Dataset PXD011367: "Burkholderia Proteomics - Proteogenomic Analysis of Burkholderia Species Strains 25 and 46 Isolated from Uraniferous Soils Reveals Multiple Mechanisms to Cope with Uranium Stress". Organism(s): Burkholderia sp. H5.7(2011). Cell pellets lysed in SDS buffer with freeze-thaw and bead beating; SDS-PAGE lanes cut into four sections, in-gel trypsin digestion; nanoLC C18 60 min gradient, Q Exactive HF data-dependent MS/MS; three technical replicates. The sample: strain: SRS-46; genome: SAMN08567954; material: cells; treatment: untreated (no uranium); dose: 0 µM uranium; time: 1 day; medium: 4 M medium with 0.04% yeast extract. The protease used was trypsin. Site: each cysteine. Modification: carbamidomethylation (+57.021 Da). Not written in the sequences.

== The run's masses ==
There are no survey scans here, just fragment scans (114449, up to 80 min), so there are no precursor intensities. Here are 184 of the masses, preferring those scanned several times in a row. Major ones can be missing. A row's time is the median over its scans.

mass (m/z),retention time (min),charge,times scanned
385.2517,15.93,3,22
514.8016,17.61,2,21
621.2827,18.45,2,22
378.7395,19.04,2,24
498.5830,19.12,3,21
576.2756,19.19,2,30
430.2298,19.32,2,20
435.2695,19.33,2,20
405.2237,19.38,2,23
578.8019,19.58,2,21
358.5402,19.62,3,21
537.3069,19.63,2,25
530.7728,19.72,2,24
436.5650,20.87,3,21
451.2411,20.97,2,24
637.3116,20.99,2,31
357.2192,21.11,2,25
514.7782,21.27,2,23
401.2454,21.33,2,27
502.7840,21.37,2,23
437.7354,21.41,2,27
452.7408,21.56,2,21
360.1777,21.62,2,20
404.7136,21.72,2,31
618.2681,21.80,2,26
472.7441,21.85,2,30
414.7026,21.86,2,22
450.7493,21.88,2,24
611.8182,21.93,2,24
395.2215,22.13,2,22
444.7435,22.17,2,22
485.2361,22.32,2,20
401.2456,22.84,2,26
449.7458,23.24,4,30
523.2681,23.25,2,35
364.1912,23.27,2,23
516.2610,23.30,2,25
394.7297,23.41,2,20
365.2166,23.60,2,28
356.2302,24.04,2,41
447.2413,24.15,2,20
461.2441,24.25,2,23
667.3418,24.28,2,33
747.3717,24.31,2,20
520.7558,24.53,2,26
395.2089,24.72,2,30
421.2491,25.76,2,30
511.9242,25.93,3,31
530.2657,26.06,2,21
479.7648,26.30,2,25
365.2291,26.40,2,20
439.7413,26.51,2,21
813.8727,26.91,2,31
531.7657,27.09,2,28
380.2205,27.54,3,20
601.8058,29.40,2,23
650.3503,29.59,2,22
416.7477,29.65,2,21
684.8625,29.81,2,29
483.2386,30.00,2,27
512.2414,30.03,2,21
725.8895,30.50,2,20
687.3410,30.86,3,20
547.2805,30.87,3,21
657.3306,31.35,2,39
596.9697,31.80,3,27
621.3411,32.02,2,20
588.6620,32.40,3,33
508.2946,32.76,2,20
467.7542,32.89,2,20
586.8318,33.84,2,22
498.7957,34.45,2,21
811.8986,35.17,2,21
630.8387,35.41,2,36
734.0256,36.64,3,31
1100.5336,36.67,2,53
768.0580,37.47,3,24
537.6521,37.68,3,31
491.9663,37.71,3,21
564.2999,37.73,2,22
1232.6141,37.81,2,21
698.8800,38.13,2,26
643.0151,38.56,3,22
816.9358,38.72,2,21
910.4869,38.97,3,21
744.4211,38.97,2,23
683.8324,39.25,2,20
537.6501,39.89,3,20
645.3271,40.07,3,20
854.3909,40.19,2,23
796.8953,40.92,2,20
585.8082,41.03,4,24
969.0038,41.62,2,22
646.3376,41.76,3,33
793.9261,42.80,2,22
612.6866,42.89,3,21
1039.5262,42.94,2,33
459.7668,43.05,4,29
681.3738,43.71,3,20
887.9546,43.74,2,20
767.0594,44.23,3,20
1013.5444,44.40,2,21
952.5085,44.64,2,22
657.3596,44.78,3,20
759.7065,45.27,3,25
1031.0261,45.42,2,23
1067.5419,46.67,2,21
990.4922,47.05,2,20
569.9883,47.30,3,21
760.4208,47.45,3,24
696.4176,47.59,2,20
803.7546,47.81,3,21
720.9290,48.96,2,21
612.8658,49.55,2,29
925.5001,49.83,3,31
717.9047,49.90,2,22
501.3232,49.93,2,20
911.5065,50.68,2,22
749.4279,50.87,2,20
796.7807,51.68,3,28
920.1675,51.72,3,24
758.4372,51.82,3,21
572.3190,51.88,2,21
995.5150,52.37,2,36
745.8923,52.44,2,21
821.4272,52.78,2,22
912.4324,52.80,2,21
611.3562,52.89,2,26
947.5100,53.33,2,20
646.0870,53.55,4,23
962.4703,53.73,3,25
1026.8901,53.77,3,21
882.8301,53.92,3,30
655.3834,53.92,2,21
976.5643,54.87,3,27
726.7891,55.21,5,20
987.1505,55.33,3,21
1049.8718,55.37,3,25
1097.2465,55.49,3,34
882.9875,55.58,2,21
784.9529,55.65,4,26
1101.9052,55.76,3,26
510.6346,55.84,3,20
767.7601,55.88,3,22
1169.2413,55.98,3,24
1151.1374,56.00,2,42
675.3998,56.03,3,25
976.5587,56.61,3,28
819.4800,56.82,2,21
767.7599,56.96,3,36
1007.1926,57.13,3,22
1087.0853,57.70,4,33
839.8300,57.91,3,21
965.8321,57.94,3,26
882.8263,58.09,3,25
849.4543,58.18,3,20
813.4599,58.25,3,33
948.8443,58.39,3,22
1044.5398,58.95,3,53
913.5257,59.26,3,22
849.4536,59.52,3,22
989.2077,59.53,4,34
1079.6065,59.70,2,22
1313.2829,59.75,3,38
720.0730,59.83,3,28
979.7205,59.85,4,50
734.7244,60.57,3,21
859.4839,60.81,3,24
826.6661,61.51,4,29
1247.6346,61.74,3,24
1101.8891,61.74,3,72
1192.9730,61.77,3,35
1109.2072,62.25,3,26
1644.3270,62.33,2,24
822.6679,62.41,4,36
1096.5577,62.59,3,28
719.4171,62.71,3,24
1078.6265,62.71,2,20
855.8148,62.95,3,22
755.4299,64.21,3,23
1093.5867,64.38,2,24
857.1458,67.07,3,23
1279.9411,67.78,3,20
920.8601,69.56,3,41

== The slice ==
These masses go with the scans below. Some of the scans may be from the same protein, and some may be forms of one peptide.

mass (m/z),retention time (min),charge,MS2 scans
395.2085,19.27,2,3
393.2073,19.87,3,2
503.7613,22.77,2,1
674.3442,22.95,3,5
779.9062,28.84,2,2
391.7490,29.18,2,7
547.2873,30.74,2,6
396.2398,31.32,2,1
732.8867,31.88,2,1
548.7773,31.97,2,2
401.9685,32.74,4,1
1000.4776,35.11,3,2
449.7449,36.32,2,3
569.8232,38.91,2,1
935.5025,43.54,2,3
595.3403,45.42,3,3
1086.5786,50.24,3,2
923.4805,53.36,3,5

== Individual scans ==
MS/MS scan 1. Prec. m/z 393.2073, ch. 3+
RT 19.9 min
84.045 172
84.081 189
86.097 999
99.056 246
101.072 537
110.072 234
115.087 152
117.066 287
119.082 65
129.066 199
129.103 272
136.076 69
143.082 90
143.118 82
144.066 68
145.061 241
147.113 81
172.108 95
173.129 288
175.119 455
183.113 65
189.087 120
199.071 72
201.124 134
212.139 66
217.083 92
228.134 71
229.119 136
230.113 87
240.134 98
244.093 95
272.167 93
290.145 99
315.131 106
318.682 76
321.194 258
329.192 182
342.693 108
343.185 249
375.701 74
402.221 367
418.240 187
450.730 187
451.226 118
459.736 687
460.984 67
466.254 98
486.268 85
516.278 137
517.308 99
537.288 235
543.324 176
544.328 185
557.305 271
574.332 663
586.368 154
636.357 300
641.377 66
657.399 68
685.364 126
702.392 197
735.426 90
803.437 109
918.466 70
Plausible peptides:
1) GAGGEAVVAHPGR - 99%
Source protein: PHP domain-containing protein (DF015_07410, A0AB74DAY0, Burkholderia ubonensis)
Annotation: 175.119 = y1, 329.192 = y3, 466.254 = y4, 537.288 = y5, 636.357 = y6, 318.682 = y6++, 735.426 = y7, 129.066 = b2, 516.278 = y11-H2O++, 101.072 = a2, 244.093 = int GGE, 315.131 = int AGGE, 84.045 = immonium E-H2O, 110.072 = immonium H
Likely co-fragmented peptide: GSLDTQGVKDR (3+), giving 145.061 = b2, 290.145 = y2, 418.240 = y3, 517.308 = y4, 574.332 = y5, 702.392 = y6, 803.437 = y7, 918.466 = y8

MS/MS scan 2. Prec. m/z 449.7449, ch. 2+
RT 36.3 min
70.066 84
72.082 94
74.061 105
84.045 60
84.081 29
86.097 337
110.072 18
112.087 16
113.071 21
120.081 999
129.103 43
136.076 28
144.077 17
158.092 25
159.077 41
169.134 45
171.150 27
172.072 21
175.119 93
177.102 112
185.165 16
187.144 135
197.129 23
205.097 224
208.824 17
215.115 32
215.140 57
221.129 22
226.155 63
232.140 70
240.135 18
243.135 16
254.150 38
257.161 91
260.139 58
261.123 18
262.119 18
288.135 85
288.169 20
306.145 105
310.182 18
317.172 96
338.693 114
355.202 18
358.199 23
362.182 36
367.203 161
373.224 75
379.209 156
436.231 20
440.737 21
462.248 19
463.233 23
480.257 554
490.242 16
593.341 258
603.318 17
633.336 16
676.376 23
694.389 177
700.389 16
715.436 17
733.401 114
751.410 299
Plausible peptides:
1) FGTLTFGR - 99%
Source protein: Porin domain-containing protein (WJ33_21090, A0A103RPL9, Burkholderia ubonensis)
Annotation: 175.119 = y1, 232.140 = y2, 379.209 = y3, 480.257 = y4, 593.341 = y5, 694.389 = y6, 751.410 = y7, 205.097 = b2, 306.145 = b3, 158.092 = y1-NH3, 215.115 = y2-NH3, 362.182 = y3-NH3, 462.248 = y4-H2O, 463.233 = y4-NH3, 288.169 = y5-H2O++, 676.376 = y6-H2O, 338.693 = y6-H2O++, 733.401 = y7-H2O, 367.203 = y7-H2O++, 288.135 = b3-H2O, 177.102 = a2, 440.737 = precursor-H2O++, 159.077 = int GT, 187.144 = int TL-CO, 197.129 = int TL-H2O, 215.140 = int TL, 74.061 = immonium T, 86.097 = immonium L/I, 112.087 = immonium R-NH3, 120.081 = immonium F

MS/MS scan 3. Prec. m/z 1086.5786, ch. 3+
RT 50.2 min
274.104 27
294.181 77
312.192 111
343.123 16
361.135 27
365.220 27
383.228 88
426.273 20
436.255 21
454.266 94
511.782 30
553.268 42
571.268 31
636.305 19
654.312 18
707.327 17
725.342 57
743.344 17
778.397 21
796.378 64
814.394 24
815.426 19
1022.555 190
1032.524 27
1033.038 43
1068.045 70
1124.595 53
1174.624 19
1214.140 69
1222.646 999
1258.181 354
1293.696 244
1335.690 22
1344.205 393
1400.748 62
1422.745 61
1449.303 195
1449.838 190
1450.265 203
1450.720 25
Plausible peptides:
1) TDGSPITAAPVLAGNTLVVQTNDGGLYGFRPR - 90%
Source protein: Outer membrane protein assembly factor BamB (bamB, A0ABD4DUI4, Burkholderia ubonensis)
Annotation: 1022.555 = y9, 511.782 = y9++, 1032.524 = y19++, 1068.045 = y20++, 1124.595 = y21++, 1222.646 = y23++, 1258.181 = y24++, 1293.696 = y25++, 1344.205 = y26++, 1400.748 = y27++, 1449.303 = y28++, 274.104 = b3, 361.135 = b4, 571.268 = b6, 743.344 = b8, 814.394 = b9, 778.397 = y6-NH3, 1214.140 = y23-NH3++, 1335.690 = y26-NH3++, 343.123 = b4-H2O, 553.268 = b6-H2O, 654.312 = b7-H2O, 725.342 = b8-H2O, 796.378 = b9-H2O, 294.181 = int PIT-H2O, 312.192 = int PIT, 383.228 = int PITA, 454.266 = int PITAA

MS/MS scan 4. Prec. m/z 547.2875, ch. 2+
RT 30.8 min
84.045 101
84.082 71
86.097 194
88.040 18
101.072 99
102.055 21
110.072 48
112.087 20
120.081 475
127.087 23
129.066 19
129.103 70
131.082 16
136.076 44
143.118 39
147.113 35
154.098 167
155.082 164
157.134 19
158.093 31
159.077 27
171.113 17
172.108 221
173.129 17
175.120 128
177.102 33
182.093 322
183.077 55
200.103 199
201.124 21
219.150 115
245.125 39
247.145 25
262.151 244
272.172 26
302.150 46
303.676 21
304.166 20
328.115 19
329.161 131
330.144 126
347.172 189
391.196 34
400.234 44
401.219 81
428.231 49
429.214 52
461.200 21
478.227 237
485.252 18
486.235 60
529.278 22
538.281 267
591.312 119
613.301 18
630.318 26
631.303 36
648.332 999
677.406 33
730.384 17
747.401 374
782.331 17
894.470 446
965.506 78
Plausible peptides:
1) QAFVGLSESR - 99%
Source protein: a variant or close relative of Porin domain-containing protein (WJ33_21090, A0A103RPL9, Burkholderia ubonensis)
Annotation: 175.120 = y1, 262.151 = y2, 391.196 = y3, 478.227 = y4, 591.312 = y5, 648.332 = y6, 747.401 = y7, 894.470 = y8, 965.506 = y9, 200.103 = b2, 347.172 = b3, 158.093 = y1-NH3, 245.125 = y2-NH3, 461.200 = y4-NH3, 630.318 = y6-H2O, 631.303 = y6-NH3, 182.093 = b2-H2O, 183.077 = b2-NH3, 329.161 = b3-H2O, 330.144 = b3-NH3, 428.231 = b4-H2O, 429.214 = b4-NH3, 485.252 = b5-H2O, 486.235 = b5-NH3, 101.072 = a1, 172.108 = a2, 538.281 = precursor-H2O++, 143.118 = int GL-CO, 171.113 = int GL, 173.129 = int LS-CO, 201.124 = int LS, 219.150 = int FV-CO, 247.145 = int FV, 304.166 = int FVG, 84.045 = immonium E-H2O, 86.097 = immonium L/I, 102.055 = immonium E, 112.087 = immonium R-NH3, 120.081 = immonium F

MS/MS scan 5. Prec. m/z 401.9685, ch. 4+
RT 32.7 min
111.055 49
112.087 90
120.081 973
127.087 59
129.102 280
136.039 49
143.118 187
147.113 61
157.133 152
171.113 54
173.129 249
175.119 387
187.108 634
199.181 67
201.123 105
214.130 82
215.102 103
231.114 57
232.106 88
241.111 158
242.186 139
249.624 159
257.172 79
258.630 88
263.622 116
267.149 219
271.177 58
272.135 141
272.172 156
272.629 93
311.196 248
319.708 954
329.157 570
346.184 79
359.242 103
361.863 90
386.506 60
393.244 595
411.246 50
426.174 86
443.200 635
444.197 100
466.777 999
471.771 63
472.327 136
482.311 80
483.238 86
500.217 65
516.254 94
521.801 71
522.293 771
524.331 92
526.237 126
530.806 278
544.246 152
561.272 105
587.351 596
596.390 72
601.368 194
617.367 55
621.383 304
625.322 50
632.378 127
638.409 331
Plausible peptides:
1) RGDNTQFFPLRPR selected as M+1 - 99%
Source protein: Probable periplasmic serine endoprotease DegP-like (WJ35_06480, A0A1B4LC48, Burkholderia ubonensis)
Annotation: 175.119 = y1, 272.172 = y2, 638.409 = y5, 319.708 = y5++, 393.244 = y6++, 466.777 = y7++, 530.806 = y8++, 214.130 = b2, 329.157 = b3, 443.200 = b4, 544.246 = b5, 272.629 = b5++, 411.246 = y3-NH3, 524.331 = y4-NH3, 621.383 = y5-NH3, 311.196 = y5-NH3++, 522.293 = y8-NH3++, 426.174 = b4-NH3, 526.237 = b5-H2O, 263.622 = b5-H2O++, 516.254 = a5, 112.087 = immonium R-NH3, 120.081 = immonium F

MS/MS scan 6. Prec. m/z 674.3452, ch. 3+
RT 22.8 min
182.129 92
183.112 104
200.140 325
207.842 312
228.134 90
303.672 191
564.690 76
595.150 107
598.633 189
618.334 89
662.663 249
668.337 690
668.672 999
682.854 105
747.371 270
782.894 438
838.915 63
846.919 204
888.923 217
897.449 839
Plausible peptides: none found

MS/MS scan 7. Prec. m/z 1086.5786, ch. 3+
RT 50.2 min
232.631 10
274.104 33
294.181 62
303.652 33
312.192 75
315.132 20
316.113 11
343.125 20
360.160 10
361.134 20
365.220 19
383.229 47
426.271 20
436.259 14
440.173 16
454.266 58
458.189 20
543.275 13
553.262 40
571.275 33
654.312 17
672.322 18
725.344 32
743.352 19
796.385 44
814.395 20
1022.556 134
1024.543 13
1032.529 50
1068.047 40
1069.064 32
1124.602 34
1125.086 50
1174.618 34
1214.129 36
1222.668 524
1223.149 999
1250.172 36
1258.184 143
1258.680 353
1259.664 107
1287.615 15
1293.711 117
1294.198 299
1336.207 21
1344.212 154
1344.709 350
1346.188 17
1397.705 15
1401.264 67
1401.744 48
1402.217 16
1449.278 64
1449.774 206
Same precursor as scan 3 and at about the same time. Shared peaks include scan 3's y19++, y20++, y21++, y23++, y24++, y25++, y26++ and y28++.
Plausible peptides:
1) TDGSPITAAPVLAGNTLVVQTNDGGLYGFRPR - 90%
Source protein: Outer membrane protein assembly factor BamB (bamB, A0ABD4DUI4, Burkholderia ubonensis)
Annotation: 1022.556 = y9, 1032.529 = y19++, 1068.047 = y20++, 1124.602 = y21++, 1222.668 = y23++, 1258.184 = y24++, 1293.711 = y25++, 1344.212 = y26++, 1449.278 = y28++, 274.104 = b3, 361.134 = b4, 458.189 = b5, 571.275 = b6, 672.322 = b7, 743.352 = b8, 814.395 = b9, 1214.129 = y23-NH3++, 343.125 = b4-H2O, 440.173 = b5-H2O, 553.262 = b6-H2O, 654.312 = b7-H2O, 725.344 = b8-H2O, 796.385 = b9-H2O, 543.275 = a6, 294.181 = int PIT-H2O, 312.192 = int PIT, 383.229 = int PITA, 454.266 = int PITAA, 1258.680 = y24++ isotope, 1344.709 = y26++ isotope, 1449.774 = y28++ isotope

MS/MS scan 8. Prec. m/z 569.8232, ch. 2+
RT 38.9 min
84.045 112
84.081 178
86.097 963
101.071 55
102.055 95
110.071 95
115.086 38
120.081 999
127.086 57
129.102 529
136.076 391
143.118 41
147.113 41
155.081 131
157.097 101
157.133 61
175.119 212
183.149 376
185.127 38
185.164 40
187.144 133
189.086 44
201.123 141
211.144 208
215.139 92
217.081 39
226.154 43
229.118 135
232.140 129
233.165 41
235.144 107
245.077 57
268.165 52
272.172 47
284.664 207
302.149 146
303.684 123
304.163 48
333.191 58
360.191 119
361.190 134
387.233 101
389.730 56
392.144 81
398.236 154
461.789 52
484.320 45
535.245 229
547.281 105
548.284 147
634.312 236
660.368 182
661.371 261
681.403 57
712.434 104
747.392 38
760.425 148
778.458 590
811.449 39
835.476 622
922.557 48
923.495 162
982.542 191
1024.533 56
Plausible peptides:
1) GVFGPLPAAGPR - 99%
Source protein: Uncharacterized protein (C5615_01525, A0A2S8J5V9, Burkholderia cepacia)
Annotation: 175.119 = y1, 272.172 = y2, 284.664 = y6++, 681.403 = y7, 778.458 = y8, 389.730 = y8++, 835.476 = y9, 982.542 = y10, 157.097 = b2, 304.163 = b3, 361.190 = b4, 129.102 = a2, 333.191 = a4, 127.086 = int GP-CO, 155.081 = int GP, 183.149 = int PL-CO, 211.144 = int PL, 268.165 = int GPL, 302.149 = int FGP, 86.097 = immonium L/I, 120.081 = immonium F

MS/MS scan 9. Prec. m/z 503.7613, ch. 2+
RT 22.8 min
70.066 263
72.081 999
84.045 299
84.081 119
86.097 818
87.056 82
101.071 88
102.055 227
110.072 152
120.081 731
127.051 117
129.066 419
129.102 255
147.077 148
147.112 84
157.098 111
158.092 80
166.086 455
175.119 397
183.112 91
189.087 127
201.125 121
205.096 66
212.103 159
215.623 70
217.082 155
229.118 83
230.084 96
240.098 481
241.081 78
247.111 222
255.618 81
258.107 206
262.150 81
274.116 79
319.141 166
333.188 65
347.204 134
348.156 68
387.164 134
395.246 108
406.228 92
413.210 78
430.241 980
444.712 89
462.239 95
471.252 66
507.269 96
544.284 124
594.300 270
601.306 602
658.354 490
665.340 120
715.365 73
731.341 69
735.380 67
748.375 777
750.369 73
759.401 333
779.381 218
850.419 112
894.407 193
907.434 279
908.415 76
Plausible peptides:
1) VGDTDITSAK - 80%
2) VM(ox)TPVDATR selected as M+1 - 5%
The fragments do not clearly separate these candidates.
Source protein: Probable periplasmic serine endoprotease DegP-like (WJ35_06480, A0A1B4LC48, Burkholderia ubonensis), if the peptide is right
Annotation, taking the likeliest candidate: 147.112 = y1, 406.228 = y4, 735.380 = y7, 850.419 = y8, 907.434 = y9, 157.098 = b2, 201.125 = y2-NH3, 129.102 = a2, 72.081 = immonium V, 84.081 = immonium K-NH3, 86.097 = immonium L/I
Likely co-fragmented peptide: EQFGNPASR (2+), giving 175.119 = y1, 258.107 = b2, 262.150 = y2, 333.188 = y3, 430.241 = y4, 544.284 = y5, 601.306 = y6, 748.375 = y7

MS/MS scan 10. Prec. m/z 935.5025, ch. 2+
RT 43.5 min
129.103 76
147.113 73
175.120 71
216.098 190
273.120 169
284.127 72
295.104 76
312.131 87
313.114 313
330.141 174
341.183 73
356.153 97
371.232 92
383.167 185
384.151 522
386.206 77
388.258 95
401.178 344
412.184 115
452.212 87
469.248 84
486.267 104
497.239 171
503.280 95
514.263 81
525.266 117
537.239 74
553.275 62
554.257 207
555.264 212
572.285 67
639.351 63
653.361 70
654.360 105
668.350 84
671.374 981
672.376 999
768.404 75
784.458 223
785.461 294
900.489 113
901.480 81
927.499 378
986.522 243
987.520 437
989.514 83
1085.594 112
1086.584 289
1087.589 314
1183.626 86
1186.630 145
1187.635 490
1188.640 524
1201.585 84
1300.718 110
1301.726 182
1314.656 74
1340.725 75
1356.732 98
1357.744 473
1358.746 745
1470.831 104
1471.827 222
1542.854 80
Plausible peptides:
1) QSNALGLTVSDIPADQLK - 99%
Source protein: Probable periplasmic serine endoprotease DegP-like (WJ35_06480, A0A1B4LC48, Burkholderia ubonensis)
Annotation: 147.113 = y1, 388.258 = y3, 503.280 = y4, 671.374 = y6, 784.458 = y7, 986.522 = y9, 1085.594 = y10, 1186.630 = y11, 1356.732 = y13, 216.098 = b2, 330.141 = b3, 401.178 = b4, 514.263 = b5, 129.103 = y1-H2O, 371.232 = y3-NH3, 653.361 = y6-H2O, 312.131 = b3-H2O, 313.114 = b3-NH3, 383.167 = b4-H2O, 384.151 = b4-NH3, 497.239 = b5-NH3, 553.275 = b6-H2O, 554.257 = b6-NH3, 486.267 = a5, 273.120 = int SNA, 284.127 = int PAD, 386.206 = int SNAL, 412.184 = int PADQ, 525.266 = int PADQL

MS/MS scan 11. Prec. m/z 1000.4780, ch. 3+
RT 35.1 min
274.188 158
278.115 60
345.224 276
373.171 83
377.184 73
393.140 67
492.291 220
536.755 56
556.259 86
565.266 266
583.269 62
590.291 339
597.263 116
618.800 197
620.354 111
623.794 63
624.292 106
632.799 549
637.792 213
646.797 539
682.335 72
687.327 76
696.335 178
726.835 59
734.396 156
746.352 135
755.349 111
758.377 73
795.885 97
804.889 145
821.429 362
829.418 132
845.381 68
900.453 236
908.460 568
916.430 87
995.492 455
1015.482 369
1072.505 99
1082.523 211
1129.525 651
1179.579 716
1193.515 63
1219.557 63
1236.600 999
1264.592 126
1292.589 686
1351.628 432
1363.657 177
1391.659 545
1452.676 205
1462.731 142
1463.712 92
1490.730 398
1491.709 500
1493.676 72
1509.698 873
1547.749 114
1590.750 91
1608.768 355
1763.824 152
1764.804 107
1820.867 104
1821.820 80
Plausible peptides:
1) VAGDRTGTAADGGYVVGTDGPSSSSNQFAVR - 99%
Source protein: Porin domain-containing protein (WJ33_21090, A0A103RPL9, Burkholderia ubonensis)
Annotation: 274.188 = y2, 345.224 = y3, 492.291 = y4, 620.354 = y5, 734.396 = y6, 821.429 = y7, 908.460 = y8, 995.492 = y9, 1082.523 = y10, 1179.579 = y11, 590.291 = y11++, 1236.600 = y12, 618.800 = y12++, 1351.628 = y13, 1452.676 = y14, 726.835 = y14++, 1509.698 = y15, 755.349 = y15++, 1608.768 = y16, 804.889 = y16++, 758.377 = b8, 829.418 = b9, 900.453 = b10, 1015.482 = b11, 1072.505 = b12, 536.755 = b12++, 1129.525 = b13, 565.266 = b13++, 1292.589 = b14, 646.797 = b14++, 1391.659 = b15, 696.335 = b15++, 1490.730 = b16, 1547.749 = b17, 1763.824 = b19, 746.352 = y15-H2O++, 1590.750 = y16-H2O, 795.885 = y16-H2O++, 556.259 = b13-H2O++, 637.792 = b14-H2O++, 687.327 = b15-H2O++, 1264.592 = a14, 1363.657 = a15, 1462.731 = a16, 278.115 = int GGY, 373.171 = int VGTD, 377.184 = int GGYV, 393.140 = int DGGY

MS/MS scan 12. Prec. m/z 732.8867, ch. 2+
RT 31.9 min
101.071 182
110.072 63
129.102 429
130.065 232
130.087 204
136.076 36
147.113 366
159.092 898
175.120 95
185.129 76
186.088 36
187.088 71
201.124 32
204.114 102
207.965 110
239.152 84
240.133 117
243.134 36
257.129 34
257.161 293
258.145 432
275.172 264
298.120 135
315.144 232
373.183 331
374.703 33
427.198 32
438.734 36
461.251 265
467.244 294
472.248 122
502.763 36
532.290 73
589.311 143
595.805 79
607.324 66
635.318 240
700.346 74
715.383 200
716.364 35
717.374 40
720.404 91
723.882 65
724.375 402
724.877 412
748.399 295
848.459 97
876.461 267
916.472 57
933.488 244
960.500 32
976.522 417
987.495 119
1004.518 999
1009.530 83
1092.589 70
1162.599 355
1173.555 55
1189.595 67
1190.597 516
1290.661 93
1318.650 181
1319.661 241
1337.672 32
Plausible peptides:
1) RTDVYLQGAWQK - 99%
Source protein: Porin domain-containing protein (WJ33_21090, A0A103RPL9, Burkholderia ubonensis)
Annotation: 147.113 = y1, 275.172 = y2, 461.251 = y3, 532.290 = y4, 589.311 = y5, 717.374 = y6, 1092.589 = y9, 373.183 = b3, 472.248 = b4, 635.318 = b5, 748.399 = b6, 374.703 = b6++, 876.461 = b7, 438.734 = b7++, 933.488 = b8, 467.244 = b8++, 1004.518 = b9, 502.763 = b9++, 1190.597 = b10, 595.805 = b10++, 1318.650 = b11, 129.102 = y1-H2O, 130.087 = y1-NH3, 257.161 = y2-H2O, 258.145 = y2-NH3, 700.346 = y6-NH3, 1189.595 = y10-H2O, 1290.661 = y11-H2O, 987.495 = b9-NH3, 607.324 = a5, 720.404 = a6, 848.459 = a7, 976.522 = a9, 1162.599 = a10, 723.882 = precursor-H2O++, 724.375 = precursor-NH3++, 186.088 = int QG, 315.144 = int WQ, 101.071 = immonium Q, 136.076 = immonium Y, 159.092 = immonium W, 724.877 = precursor-NH3++ isotope, 1319.661 = b11 isotope

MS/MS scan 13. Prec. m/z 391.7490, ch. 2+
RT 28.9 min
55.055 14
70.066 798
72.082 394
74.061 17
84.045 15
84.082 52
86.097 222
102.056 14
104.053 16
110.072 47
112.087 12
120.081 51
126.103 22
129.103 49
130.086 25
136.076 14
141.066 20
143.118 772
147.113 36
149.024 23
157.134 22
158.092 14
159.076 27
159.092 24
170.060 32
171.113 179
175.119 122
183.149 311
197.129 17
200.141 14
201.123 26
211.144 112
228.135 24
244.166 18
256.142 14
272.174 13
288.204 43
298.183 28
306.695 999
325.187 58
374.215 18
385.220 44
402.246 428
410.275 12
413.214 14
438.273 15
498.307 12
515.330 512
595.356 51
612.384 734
Plausible peptides:
1) AVPLNLR - 80%
Source protein: Outer membrane protein assembly factor BamB (bamB, A0ABD4DUI4, Burkholderia ubonensis), if the peptide is right
Annotation: 175.119 = y1, 288.204 = y2, 402.246 = y3, 515.330 = y4, 612.384 = y5, 306.695 = y5++, 171.113 = b2, 158.092 = y1-NH3, 385.220 = y3-NH3, 498.307 = y4-NH3, 595.356 = y5-NH3, 298.183 = y5-NH3++, 143.118 = a2, 183.149 = int PL-CO, 197.129 = int VP, 200.141 = int LN-CO, 211.144 = int PL, 228.135 = int LN, 325.187 = int PLN, 438.273 = int PLNL, 70.066 = immonium P, 72.082 = immonium V, 86.097 = immonium L/I, 112.087 = immonium R-NH3

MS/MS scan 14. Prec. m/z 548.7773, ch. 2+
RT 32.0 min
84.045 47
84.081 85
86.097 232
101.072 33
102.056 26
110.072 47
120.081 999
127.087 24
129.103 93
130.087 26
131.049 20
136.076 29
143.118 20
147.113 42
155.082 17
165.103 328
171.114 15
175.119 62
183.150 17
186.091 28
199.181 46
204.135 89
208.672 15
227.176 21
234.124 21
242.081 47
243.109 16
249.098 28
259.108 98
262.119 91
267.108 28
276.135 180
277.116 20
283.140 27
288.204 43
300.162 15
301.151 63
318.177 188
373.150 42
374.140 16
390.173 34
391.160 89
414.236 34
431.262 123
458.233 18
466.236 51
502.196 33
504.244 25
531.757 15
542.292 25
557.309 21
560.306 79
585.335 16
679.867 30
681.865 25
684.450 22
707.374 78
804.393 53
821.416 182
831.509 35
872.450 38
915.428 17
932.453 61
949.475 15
Plausible peptides:
1) FQNFEINGK - 99%
Source protein: Porin domain-containing protein (WJ33_21090, A0A103RPL9, Burkholderia ubonensis)
Annotation: 147.113 = y1, 204.135 = y2, 318.177 = y3, 431.262 = y4, 560.306 = y5, 707.374 = y6, 821.416 = y7, 949.475 = y8, 276.135 = b2, 390.173 = b3, 129.103 = y1-H2O, 130.087 = y1-NH3, 301.151 = y3-NH3, 414.236 = y4-NH3, 542.292 = y5-H2O, 804.393 = y7-NH3, 932.453 = y8-NH3, 466.236 = y8-H2O++, 259.108 = b2-NH3, 373.150 = b3-NH3, 234.124 = int NF-CO, 243.109 = int QN, 262.119 = int NF, 277.116 = int FE, 391.160 = int NFE, 504.244 = int NFEI, 84.045 = immonium E-H2O, 84.081 = immonium K-NH3, 86.097 = immonium L/I, 101.072 = immonium Q, 102.056 = immonium E, 120.081 = immonium F

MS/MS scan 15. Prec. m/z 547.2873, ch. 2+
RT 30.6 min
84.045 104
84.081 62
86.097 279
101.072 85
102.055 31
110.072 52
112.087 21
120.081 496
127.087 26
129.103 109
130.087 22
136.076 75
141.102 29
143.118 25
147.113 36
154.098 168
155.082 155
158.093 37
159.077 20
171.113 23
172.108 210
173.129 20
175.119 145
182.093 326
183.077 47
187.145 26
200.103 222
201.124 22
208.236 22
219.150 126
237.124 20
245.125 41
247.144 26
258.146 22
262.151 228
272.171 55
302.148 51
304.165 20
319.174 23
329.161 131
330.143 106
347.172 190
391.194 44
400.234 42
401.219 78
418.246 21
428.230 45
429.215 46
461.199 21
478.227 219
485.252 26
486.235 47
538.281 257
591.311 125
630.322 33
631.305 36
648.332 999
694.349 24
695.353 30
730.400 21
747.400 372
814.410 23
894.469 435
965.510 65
The same precursor as scan 4 and at about the same time. Recurring here: scan 4's y2, y3, y4, y5, y6, y7, y8 and y9.
Plausible peptides:
1) QAFVGLSESR - 99%
Source protein: a variant or close relative of Porin domain-containing protein (WJ33_21090, A0A103RPL9, Burkholderia ubonensis)
Annotation: 175.119 = y1, 262.151 = y2, 391.194 = y3, 478.227 = y4, 591.311 = y5, 648.332 = y6, 747.400 = y7, 894.469 = y8, 965.510 = y9, 200.103 = b2, 347.172 = b3, 158.093 = y1-NH3, 245.125 = y2-NH3, 461.199 = y4-NH3, 630.322 = y6-H2O, 631.305 = y6-NH3, 182.093 = b2-H2O, 183.077 = b2-NH3, 329.161 = b3-H2O, 330.143 = b3-NH3, 428.230 = b4-H2O, 429.215 = b4-NH3, 485.252 = b5-H2O, 486.235 = b5-NH3, 814.410 = b8-H2O, 101.072 = a1, 172.108 = a2, 319.174 = a3, 538.281 = precursor-H2O++, 143.118 = int GL-CO, 171.113 = int GL, 173.129 = int LS-CO, 201.124 = int LS, 219.150 = int FV-CO, 247.144 = int FV, 258.146 = int GLS, 304.165 = int FVG, 84.045 = immonium E-H2O, 86.097 = immonium L/I, 102.055 = immonium E, 112.087 = immonium R-NH3, 120.081 = immonium F

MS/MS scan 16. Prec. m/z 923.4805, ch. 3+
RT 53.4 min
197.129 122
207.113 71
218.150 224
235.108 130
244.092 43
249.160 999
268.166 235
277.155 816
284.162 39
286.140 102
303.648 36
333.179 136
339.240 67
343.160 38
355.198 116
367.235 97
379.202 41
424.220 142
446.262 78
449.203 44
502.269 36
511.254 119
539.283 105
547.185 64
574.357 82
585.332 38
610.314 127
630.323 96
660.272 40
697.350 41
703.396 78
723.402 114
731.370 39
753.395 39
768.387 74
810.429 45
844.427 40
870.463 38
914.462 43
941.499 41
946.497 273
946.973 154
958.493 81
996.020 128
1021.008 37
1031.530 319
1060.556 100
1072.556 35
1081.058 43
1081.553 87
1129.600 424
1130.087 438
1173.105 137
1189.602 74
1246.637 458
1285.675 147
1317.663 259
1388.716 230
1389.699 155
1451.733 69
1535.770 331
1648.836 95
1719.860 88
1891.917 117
Plausible peptides: not identified

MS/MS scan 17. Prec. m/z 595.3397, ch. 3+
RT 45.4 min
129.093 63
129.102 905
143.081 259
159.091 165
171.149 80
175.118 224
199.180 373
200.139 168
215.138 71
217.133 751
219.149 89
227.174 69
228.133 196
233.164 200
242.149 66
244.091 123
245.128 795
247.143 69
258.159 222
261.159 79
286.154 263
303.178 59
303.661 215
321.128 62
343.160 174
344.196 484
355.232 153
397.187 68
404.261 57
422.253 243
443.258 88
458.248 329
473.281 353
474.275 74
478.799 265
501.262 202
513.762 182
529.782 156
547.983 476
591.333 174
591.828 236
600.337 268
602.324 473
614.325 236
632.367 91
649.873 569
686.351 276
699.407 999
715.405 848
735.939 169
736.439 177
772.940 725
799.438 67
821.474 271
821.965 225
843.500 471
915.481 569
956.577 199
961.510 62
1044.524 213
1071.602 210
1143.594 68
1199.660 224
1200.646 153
Plausible peptides: unidentified

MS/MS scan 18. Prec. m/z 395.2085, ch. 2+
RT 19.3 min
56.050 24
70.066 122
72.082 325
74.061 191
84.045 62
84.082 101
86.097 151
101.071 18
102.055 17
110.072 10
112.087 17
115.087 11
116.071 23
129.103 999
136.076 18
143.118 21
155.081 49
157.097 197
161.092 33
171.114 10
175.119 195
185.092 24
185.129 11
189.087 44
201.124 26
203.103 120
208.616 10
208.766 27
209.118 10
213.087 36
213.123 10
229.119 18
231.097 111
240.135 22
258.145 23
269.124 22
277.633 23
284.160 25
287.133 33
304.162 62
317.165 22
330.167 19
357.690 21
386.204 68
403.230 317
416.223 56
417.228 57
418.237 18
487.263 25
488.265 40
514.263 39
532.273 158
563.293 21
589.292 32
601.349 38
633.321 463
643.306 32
Plausible peptides:
1) GVTEVER - 95%
Source protein: Outer membrane protein assembly factor BamB (bamB, A0ABD4DUI4, Burkholderia ubonensis)
Annotation: 175.119 = y1, 304.162 = y2, 403.230 = y3, 532.273 = y4, 633.321 = y5, 317.165 = y5++, 157.097 = b2, 258.145 = b3, 287.133 = y2-NH3, 514.263 = y4-H2O, 357.690 = y6-H2O++, 240.135 = b3-H2O, 129.103 = a2, 386.204 = precursor-H2O++, 201.124 = int VT, 203.103 = int TE-CO, 213.087 = int TE-H2O, 229.119 = int EV, 231.097 = int TE, 330.167 = int VTE, 72.082 = immonium V, 74.061 = immonium T, 84.045 = immonium E-H2O, 102.055 = immonium E, 112.087 = immonium R-NH3

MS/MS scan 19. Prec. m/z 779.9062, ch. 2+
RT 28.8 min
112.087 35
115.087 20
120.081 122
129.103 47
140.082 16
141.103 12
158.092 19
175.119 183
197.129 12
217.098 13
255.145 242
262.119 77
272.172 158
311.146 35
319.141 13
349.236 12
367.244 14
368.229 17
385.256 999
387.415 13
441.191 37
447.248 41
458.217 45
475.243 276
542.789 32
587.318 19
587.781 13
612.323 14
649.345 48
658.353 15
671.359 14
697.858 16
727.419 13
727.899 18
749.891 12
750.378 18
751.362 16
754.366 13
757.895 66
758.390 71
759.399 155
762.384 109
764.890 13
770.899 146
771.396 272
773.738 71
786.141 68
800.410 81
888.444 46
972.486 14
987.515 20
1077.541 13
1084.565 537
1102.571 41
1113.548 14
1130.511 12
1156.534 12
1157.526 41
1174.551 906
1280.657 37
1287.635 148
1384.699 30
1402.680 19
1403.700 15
Plausible peptides: unknown

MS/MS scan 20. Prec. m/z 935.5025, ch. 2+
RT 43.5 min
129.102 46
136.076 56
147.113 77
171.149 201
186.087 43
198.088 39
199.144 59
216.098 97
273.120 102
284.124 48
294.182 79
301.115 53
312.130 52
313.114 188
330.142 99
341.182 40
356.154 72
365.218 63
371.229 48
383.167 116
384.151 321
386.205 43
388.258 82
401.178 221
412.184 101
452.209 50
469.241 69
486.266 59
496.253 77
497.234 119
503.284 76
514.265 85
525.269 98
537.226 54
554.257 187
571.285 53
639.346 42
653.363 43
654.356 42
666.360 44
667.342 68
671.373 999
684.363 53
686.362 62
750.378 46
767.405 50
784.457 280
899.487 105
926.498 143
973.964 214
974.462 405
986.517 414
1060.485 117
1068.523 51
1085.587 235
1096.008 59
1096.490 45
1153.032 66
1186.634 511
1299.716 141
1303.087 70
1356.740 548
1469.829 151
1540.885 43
Same precursor as scan 10 and at about the same time. Shared peaks include that scan's y3, y4, y6, y7, y9, y10, y11 and y13.
Plausible peptides:
1) QSNALGLTVSDIPADQLK - 99%
Source protein: Probable periplasmic serine endoprotease DegP-like (WJ35_06480, A0A1B4LC48, Burkholderia ubonensis)
Annotation: 147.113 = y1, 388.258 = y3, 503.284 = y4, 671.373 = y6, 784.457 = y7, 899.487 = y8, 986.517 = y9, 1085.587 = y10, 1186.634 = y11, 1299.716 = y12, 1356.740 = y13, 1469.829 = y14, 216.098 = b2, 330.142 = b3, 401.178 = b4, 514.265 = b5, 571.285 = b6, 684.363 = b7, 129.102 = y1-H2O, 371.229 = y3-NH3, 653.363 = y6-H2O, 198.088 = b2-H2O, 312.130 = b3-H2O, 313.114 = b3-NH3, 383.167 = b4-H2O, 384.151 = b4-NH3, 496.253 = b5-H2O, 497.234 = b5-NH3, 554.257 = b6-NH3, 666.360 = b7-H2O, 667.342 = b7-NH3, 767.405 = b8-H2O, 486.266 = a5, 926.498 = precursor-H2O++, 186.087 = int NA, 273.120 = int SNA, 284.124 = int PAD, 386.205 = int SNAL, 412.184 = int PADQ, 525.269 = int PADQL

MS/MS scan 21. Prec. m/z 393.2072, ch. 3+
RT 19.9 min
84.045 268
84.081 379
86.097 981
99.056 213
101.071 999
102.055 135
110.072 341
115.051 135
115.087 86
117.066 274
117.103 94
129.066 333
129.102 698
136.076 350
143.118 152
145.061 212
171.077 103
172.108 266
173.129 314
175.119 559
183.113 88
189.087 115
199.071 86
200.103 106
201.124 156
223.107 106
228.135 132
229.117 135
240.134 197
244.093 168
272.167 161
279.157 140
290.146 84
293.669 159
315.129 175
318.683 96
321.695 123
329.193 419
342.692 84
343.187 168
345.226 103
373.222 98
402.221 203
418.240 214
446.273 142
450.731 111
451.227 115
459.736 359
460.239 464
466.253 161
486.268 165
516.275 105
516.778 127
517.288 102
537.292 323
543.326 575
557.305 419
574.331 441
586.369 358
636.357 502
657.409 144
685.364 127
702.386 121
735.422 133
The same precursor as scan 1 and at about the same time. Shared peaks include that scan's b2, y1, y3, y4, y5, y6, y6++ and y7.
Plausible peptides:
1) GAGGEAVVAHPGR - 99%
Source protein: PHP domain-containing protein (DF015_07410, A0AB74DAY0, Burkholderia ubonensis)
Annotation: 175.119 = y1, 329.193 = y3, 466.253 = y4, 537.292 = y5, 636.357 = y6, 318.683 = y6++, 735.422 = y7, 129.066 = b2, 516.275 = y11-H2O++, 101.071 = a2, 244.093 = int GGE, 315.129 = int AGGE, 84.045 = immonium E-H2O, 102.055 = immonium E, 110.072 = immonium H, 516.778 = y11-H2O++ isotope

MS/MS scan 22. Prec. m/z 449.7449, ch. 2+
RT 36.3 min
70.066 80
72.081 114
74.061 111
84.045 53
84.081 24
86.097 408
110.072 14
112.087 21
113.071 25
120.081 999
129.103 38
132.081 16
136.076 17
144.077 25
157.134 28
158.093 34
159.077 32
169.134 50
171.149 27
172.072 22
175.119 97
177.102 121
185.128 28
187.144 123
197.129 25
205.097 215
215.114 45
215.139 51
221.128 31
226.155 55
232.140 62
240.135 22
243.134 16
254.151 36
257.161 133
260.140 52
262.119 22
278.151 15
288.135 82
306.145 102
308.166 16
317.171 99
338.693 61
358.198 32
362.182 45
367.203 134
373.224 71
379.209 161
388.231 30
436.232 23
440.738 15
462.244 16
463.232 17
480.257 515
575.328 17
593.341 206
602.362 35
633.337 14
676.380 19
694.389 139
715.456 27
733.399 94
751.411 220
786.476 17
The same precursor as scan 2 and at about the same time. Shared peaks include that scan's b3, y1, y2, y3, y4, y5, y6 and y7.
Plausible peptides:
1) FGTLTFGR - 99%
Source protein: Porin domain-containing protein (WJ33_21090, A0A103RPL9, Burkholderia ubonensis)
Annotation: 175.119 = y1, 232.140 = y2, 379.209 = y3, 480.257 = y4, 593.341 = y5, 694.389 = y6, 751.411 = y7, 205.097 = b2, 306.145 = b3, 158.093 = y1-NH3, 215.114 = y2-NH3, 362.182 = y3-NH3, 462.244 = y4-H2O, 463.232 = y4-NH3, 575.328 = y5-H2O, 676.380 = y6-H2O, 338.693 = y6-H2O++, 733.399 = y7-H2O, 367.203 = y7-H2O++, 288.135 = b3-H2O, 177.102 = a2, 278.151 = a3, 440.738 = precursor-H2O++, 159.077 = int GT, 187.144 = int TL-CO, 197.129 = int TL-H2O, 215.139 = int TL, 74.061 = immonium T, 86.097 = immonium L/I, 112.087 = immonium R-NH3, 120.081 = immonium F

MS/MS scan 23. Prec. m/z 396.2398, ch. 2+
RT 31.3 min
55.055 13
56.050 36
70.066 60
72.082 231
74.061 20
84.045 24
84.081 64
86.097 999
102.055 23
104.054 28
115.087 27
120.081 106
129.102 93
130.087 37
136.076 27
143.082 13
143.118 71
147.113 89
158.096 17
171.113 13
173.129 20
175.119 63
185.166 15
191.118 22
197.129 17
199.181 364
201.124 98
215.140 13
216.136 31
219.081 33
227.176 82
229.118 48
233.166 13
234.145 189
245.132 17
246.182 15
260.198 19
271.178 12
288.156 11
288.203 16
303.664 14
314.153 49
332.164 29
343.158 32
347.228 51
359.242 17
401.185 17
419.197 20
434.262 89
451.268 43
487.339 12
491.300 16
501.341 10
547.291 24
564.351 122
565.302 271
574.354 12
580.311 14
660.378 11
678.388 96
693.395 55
Plausible peptides:
1) LLMSISK - 98%
Source protein: Phosphate-specific transport system accessory protein PhoU (VL15_00045, A0A0J5XG67, Burkholderia cepacia)
Annotation: 147.113 = y1, 234.145 = y2, 347.228 = y3, 434.262 = y4, 565.302 = y5, 678.388 = y6, 227.176 = b2, 129.102 = y1-H2O, 130.087 = y1-NH3, 216.136 = y2-H2O, 547.291 = y5-H2O, 660.378 = y6-H2O, 199.181 = a2, 173.129 = int SI-CO, 201.124 = int SI, 219.081 = int MS, 245.132 = int LM, 288.156 = int SIS, 314.153 = int LMS-H2O, 332.164 = int LMS, 419.197 = int MSIS, 84.081 = immonium K-NH3, 86.097 = immonium L/I, 104.054 = immonium M

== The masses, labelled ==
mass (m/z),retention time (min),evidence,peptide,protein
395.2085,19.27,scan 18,GVTEVER,bamB
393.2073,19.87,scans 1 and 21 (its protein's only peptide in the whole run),GAGGEAVVAHPGR,PHP domain-containing protein (A0AB74DAY0) (rests on one peptide)
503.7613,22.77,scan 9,VGDTDITSAK (uncertain),"Probable periplasmic serine endoprotease DegP-like (A0A1B4LC48), if the peptide is right"
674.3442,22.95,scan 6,not assigned,-
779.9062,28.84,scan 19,not assigned,-
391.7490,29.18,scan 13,AVPLNLR (uncertain),"bamB, if the peptide is right"
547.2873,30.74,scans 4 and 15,QAFVGLSESR,a variant or close relative of Porin domain-containing protein (A0A103RPL9)
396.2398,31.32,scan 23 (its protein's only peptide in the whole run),LLMSISK,Phosphate-specific transport system accessory protein PhoU (A0A0J5XG67) (rests on one peptide)
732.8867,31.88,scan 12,RTDVYLQGAWQK,Porin domain-containing protein (A0A103RPL9)
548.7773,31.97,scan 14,FQNFEINGK,Porin domain-containing protein (A0A103RPL9)
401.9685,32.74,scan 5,RGDNTQFFPLRPR selected as M+1,Probable periplasmic serine endoprotease DegP-like (A0A1B4LC48)
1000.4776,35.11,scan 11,VAGDRTGTAADGGYVVGTDGPSSSSNQFAVR,Porin domain-containing protein (A0A103RPL9)
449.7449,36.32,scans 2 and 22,FGTLTFGR,Porin domain-containing protein (A0A103RPL9)
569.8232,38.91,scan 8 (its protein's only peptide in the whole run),GVFGPLPAAGPR,Uncharacterized protein (A0A2S8J5V9) (rests on one peptide)
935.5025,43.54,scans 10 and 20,QSNALGLTVSDIPADQLK,Probable periplasmic serine endoprotease DegP-like (A0A1B4LC48)
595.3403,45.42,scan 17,not assigned,-
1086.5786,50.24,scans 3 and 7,TDGSPITAAPVLAGNTLVVQTNDGGLYGFRPR,bamB
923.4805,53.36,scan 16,not assigned,-

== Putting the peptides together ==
- Scans 2, 4, 11, 12, 14, 15 and 22: 5 peptides of Porin domain-containing protein (WJ33_21090, A0A103RPL9, Burkholderia ubonensis) or of its close relatives.
- Scans 3, 7 and 18: 2 peptides of Outer membrane protein assembly factor BamB (bamB, A0ABD4DUI4, Burkholderia ubonensis). These scans cover residues 225-231 and 350-381 of its 381 residues. Scan 13 may belong here too.
- Scans 5, 10 and 20: 2 peptides of Probable periplasmic serine endoprotease DegP-like (WJ35_06480, A0A1B4LC48, Burkholderia ubonensis). These scans cover residues 399-416 and 477-489 of its 491 residues. Scan 9 may belong here too.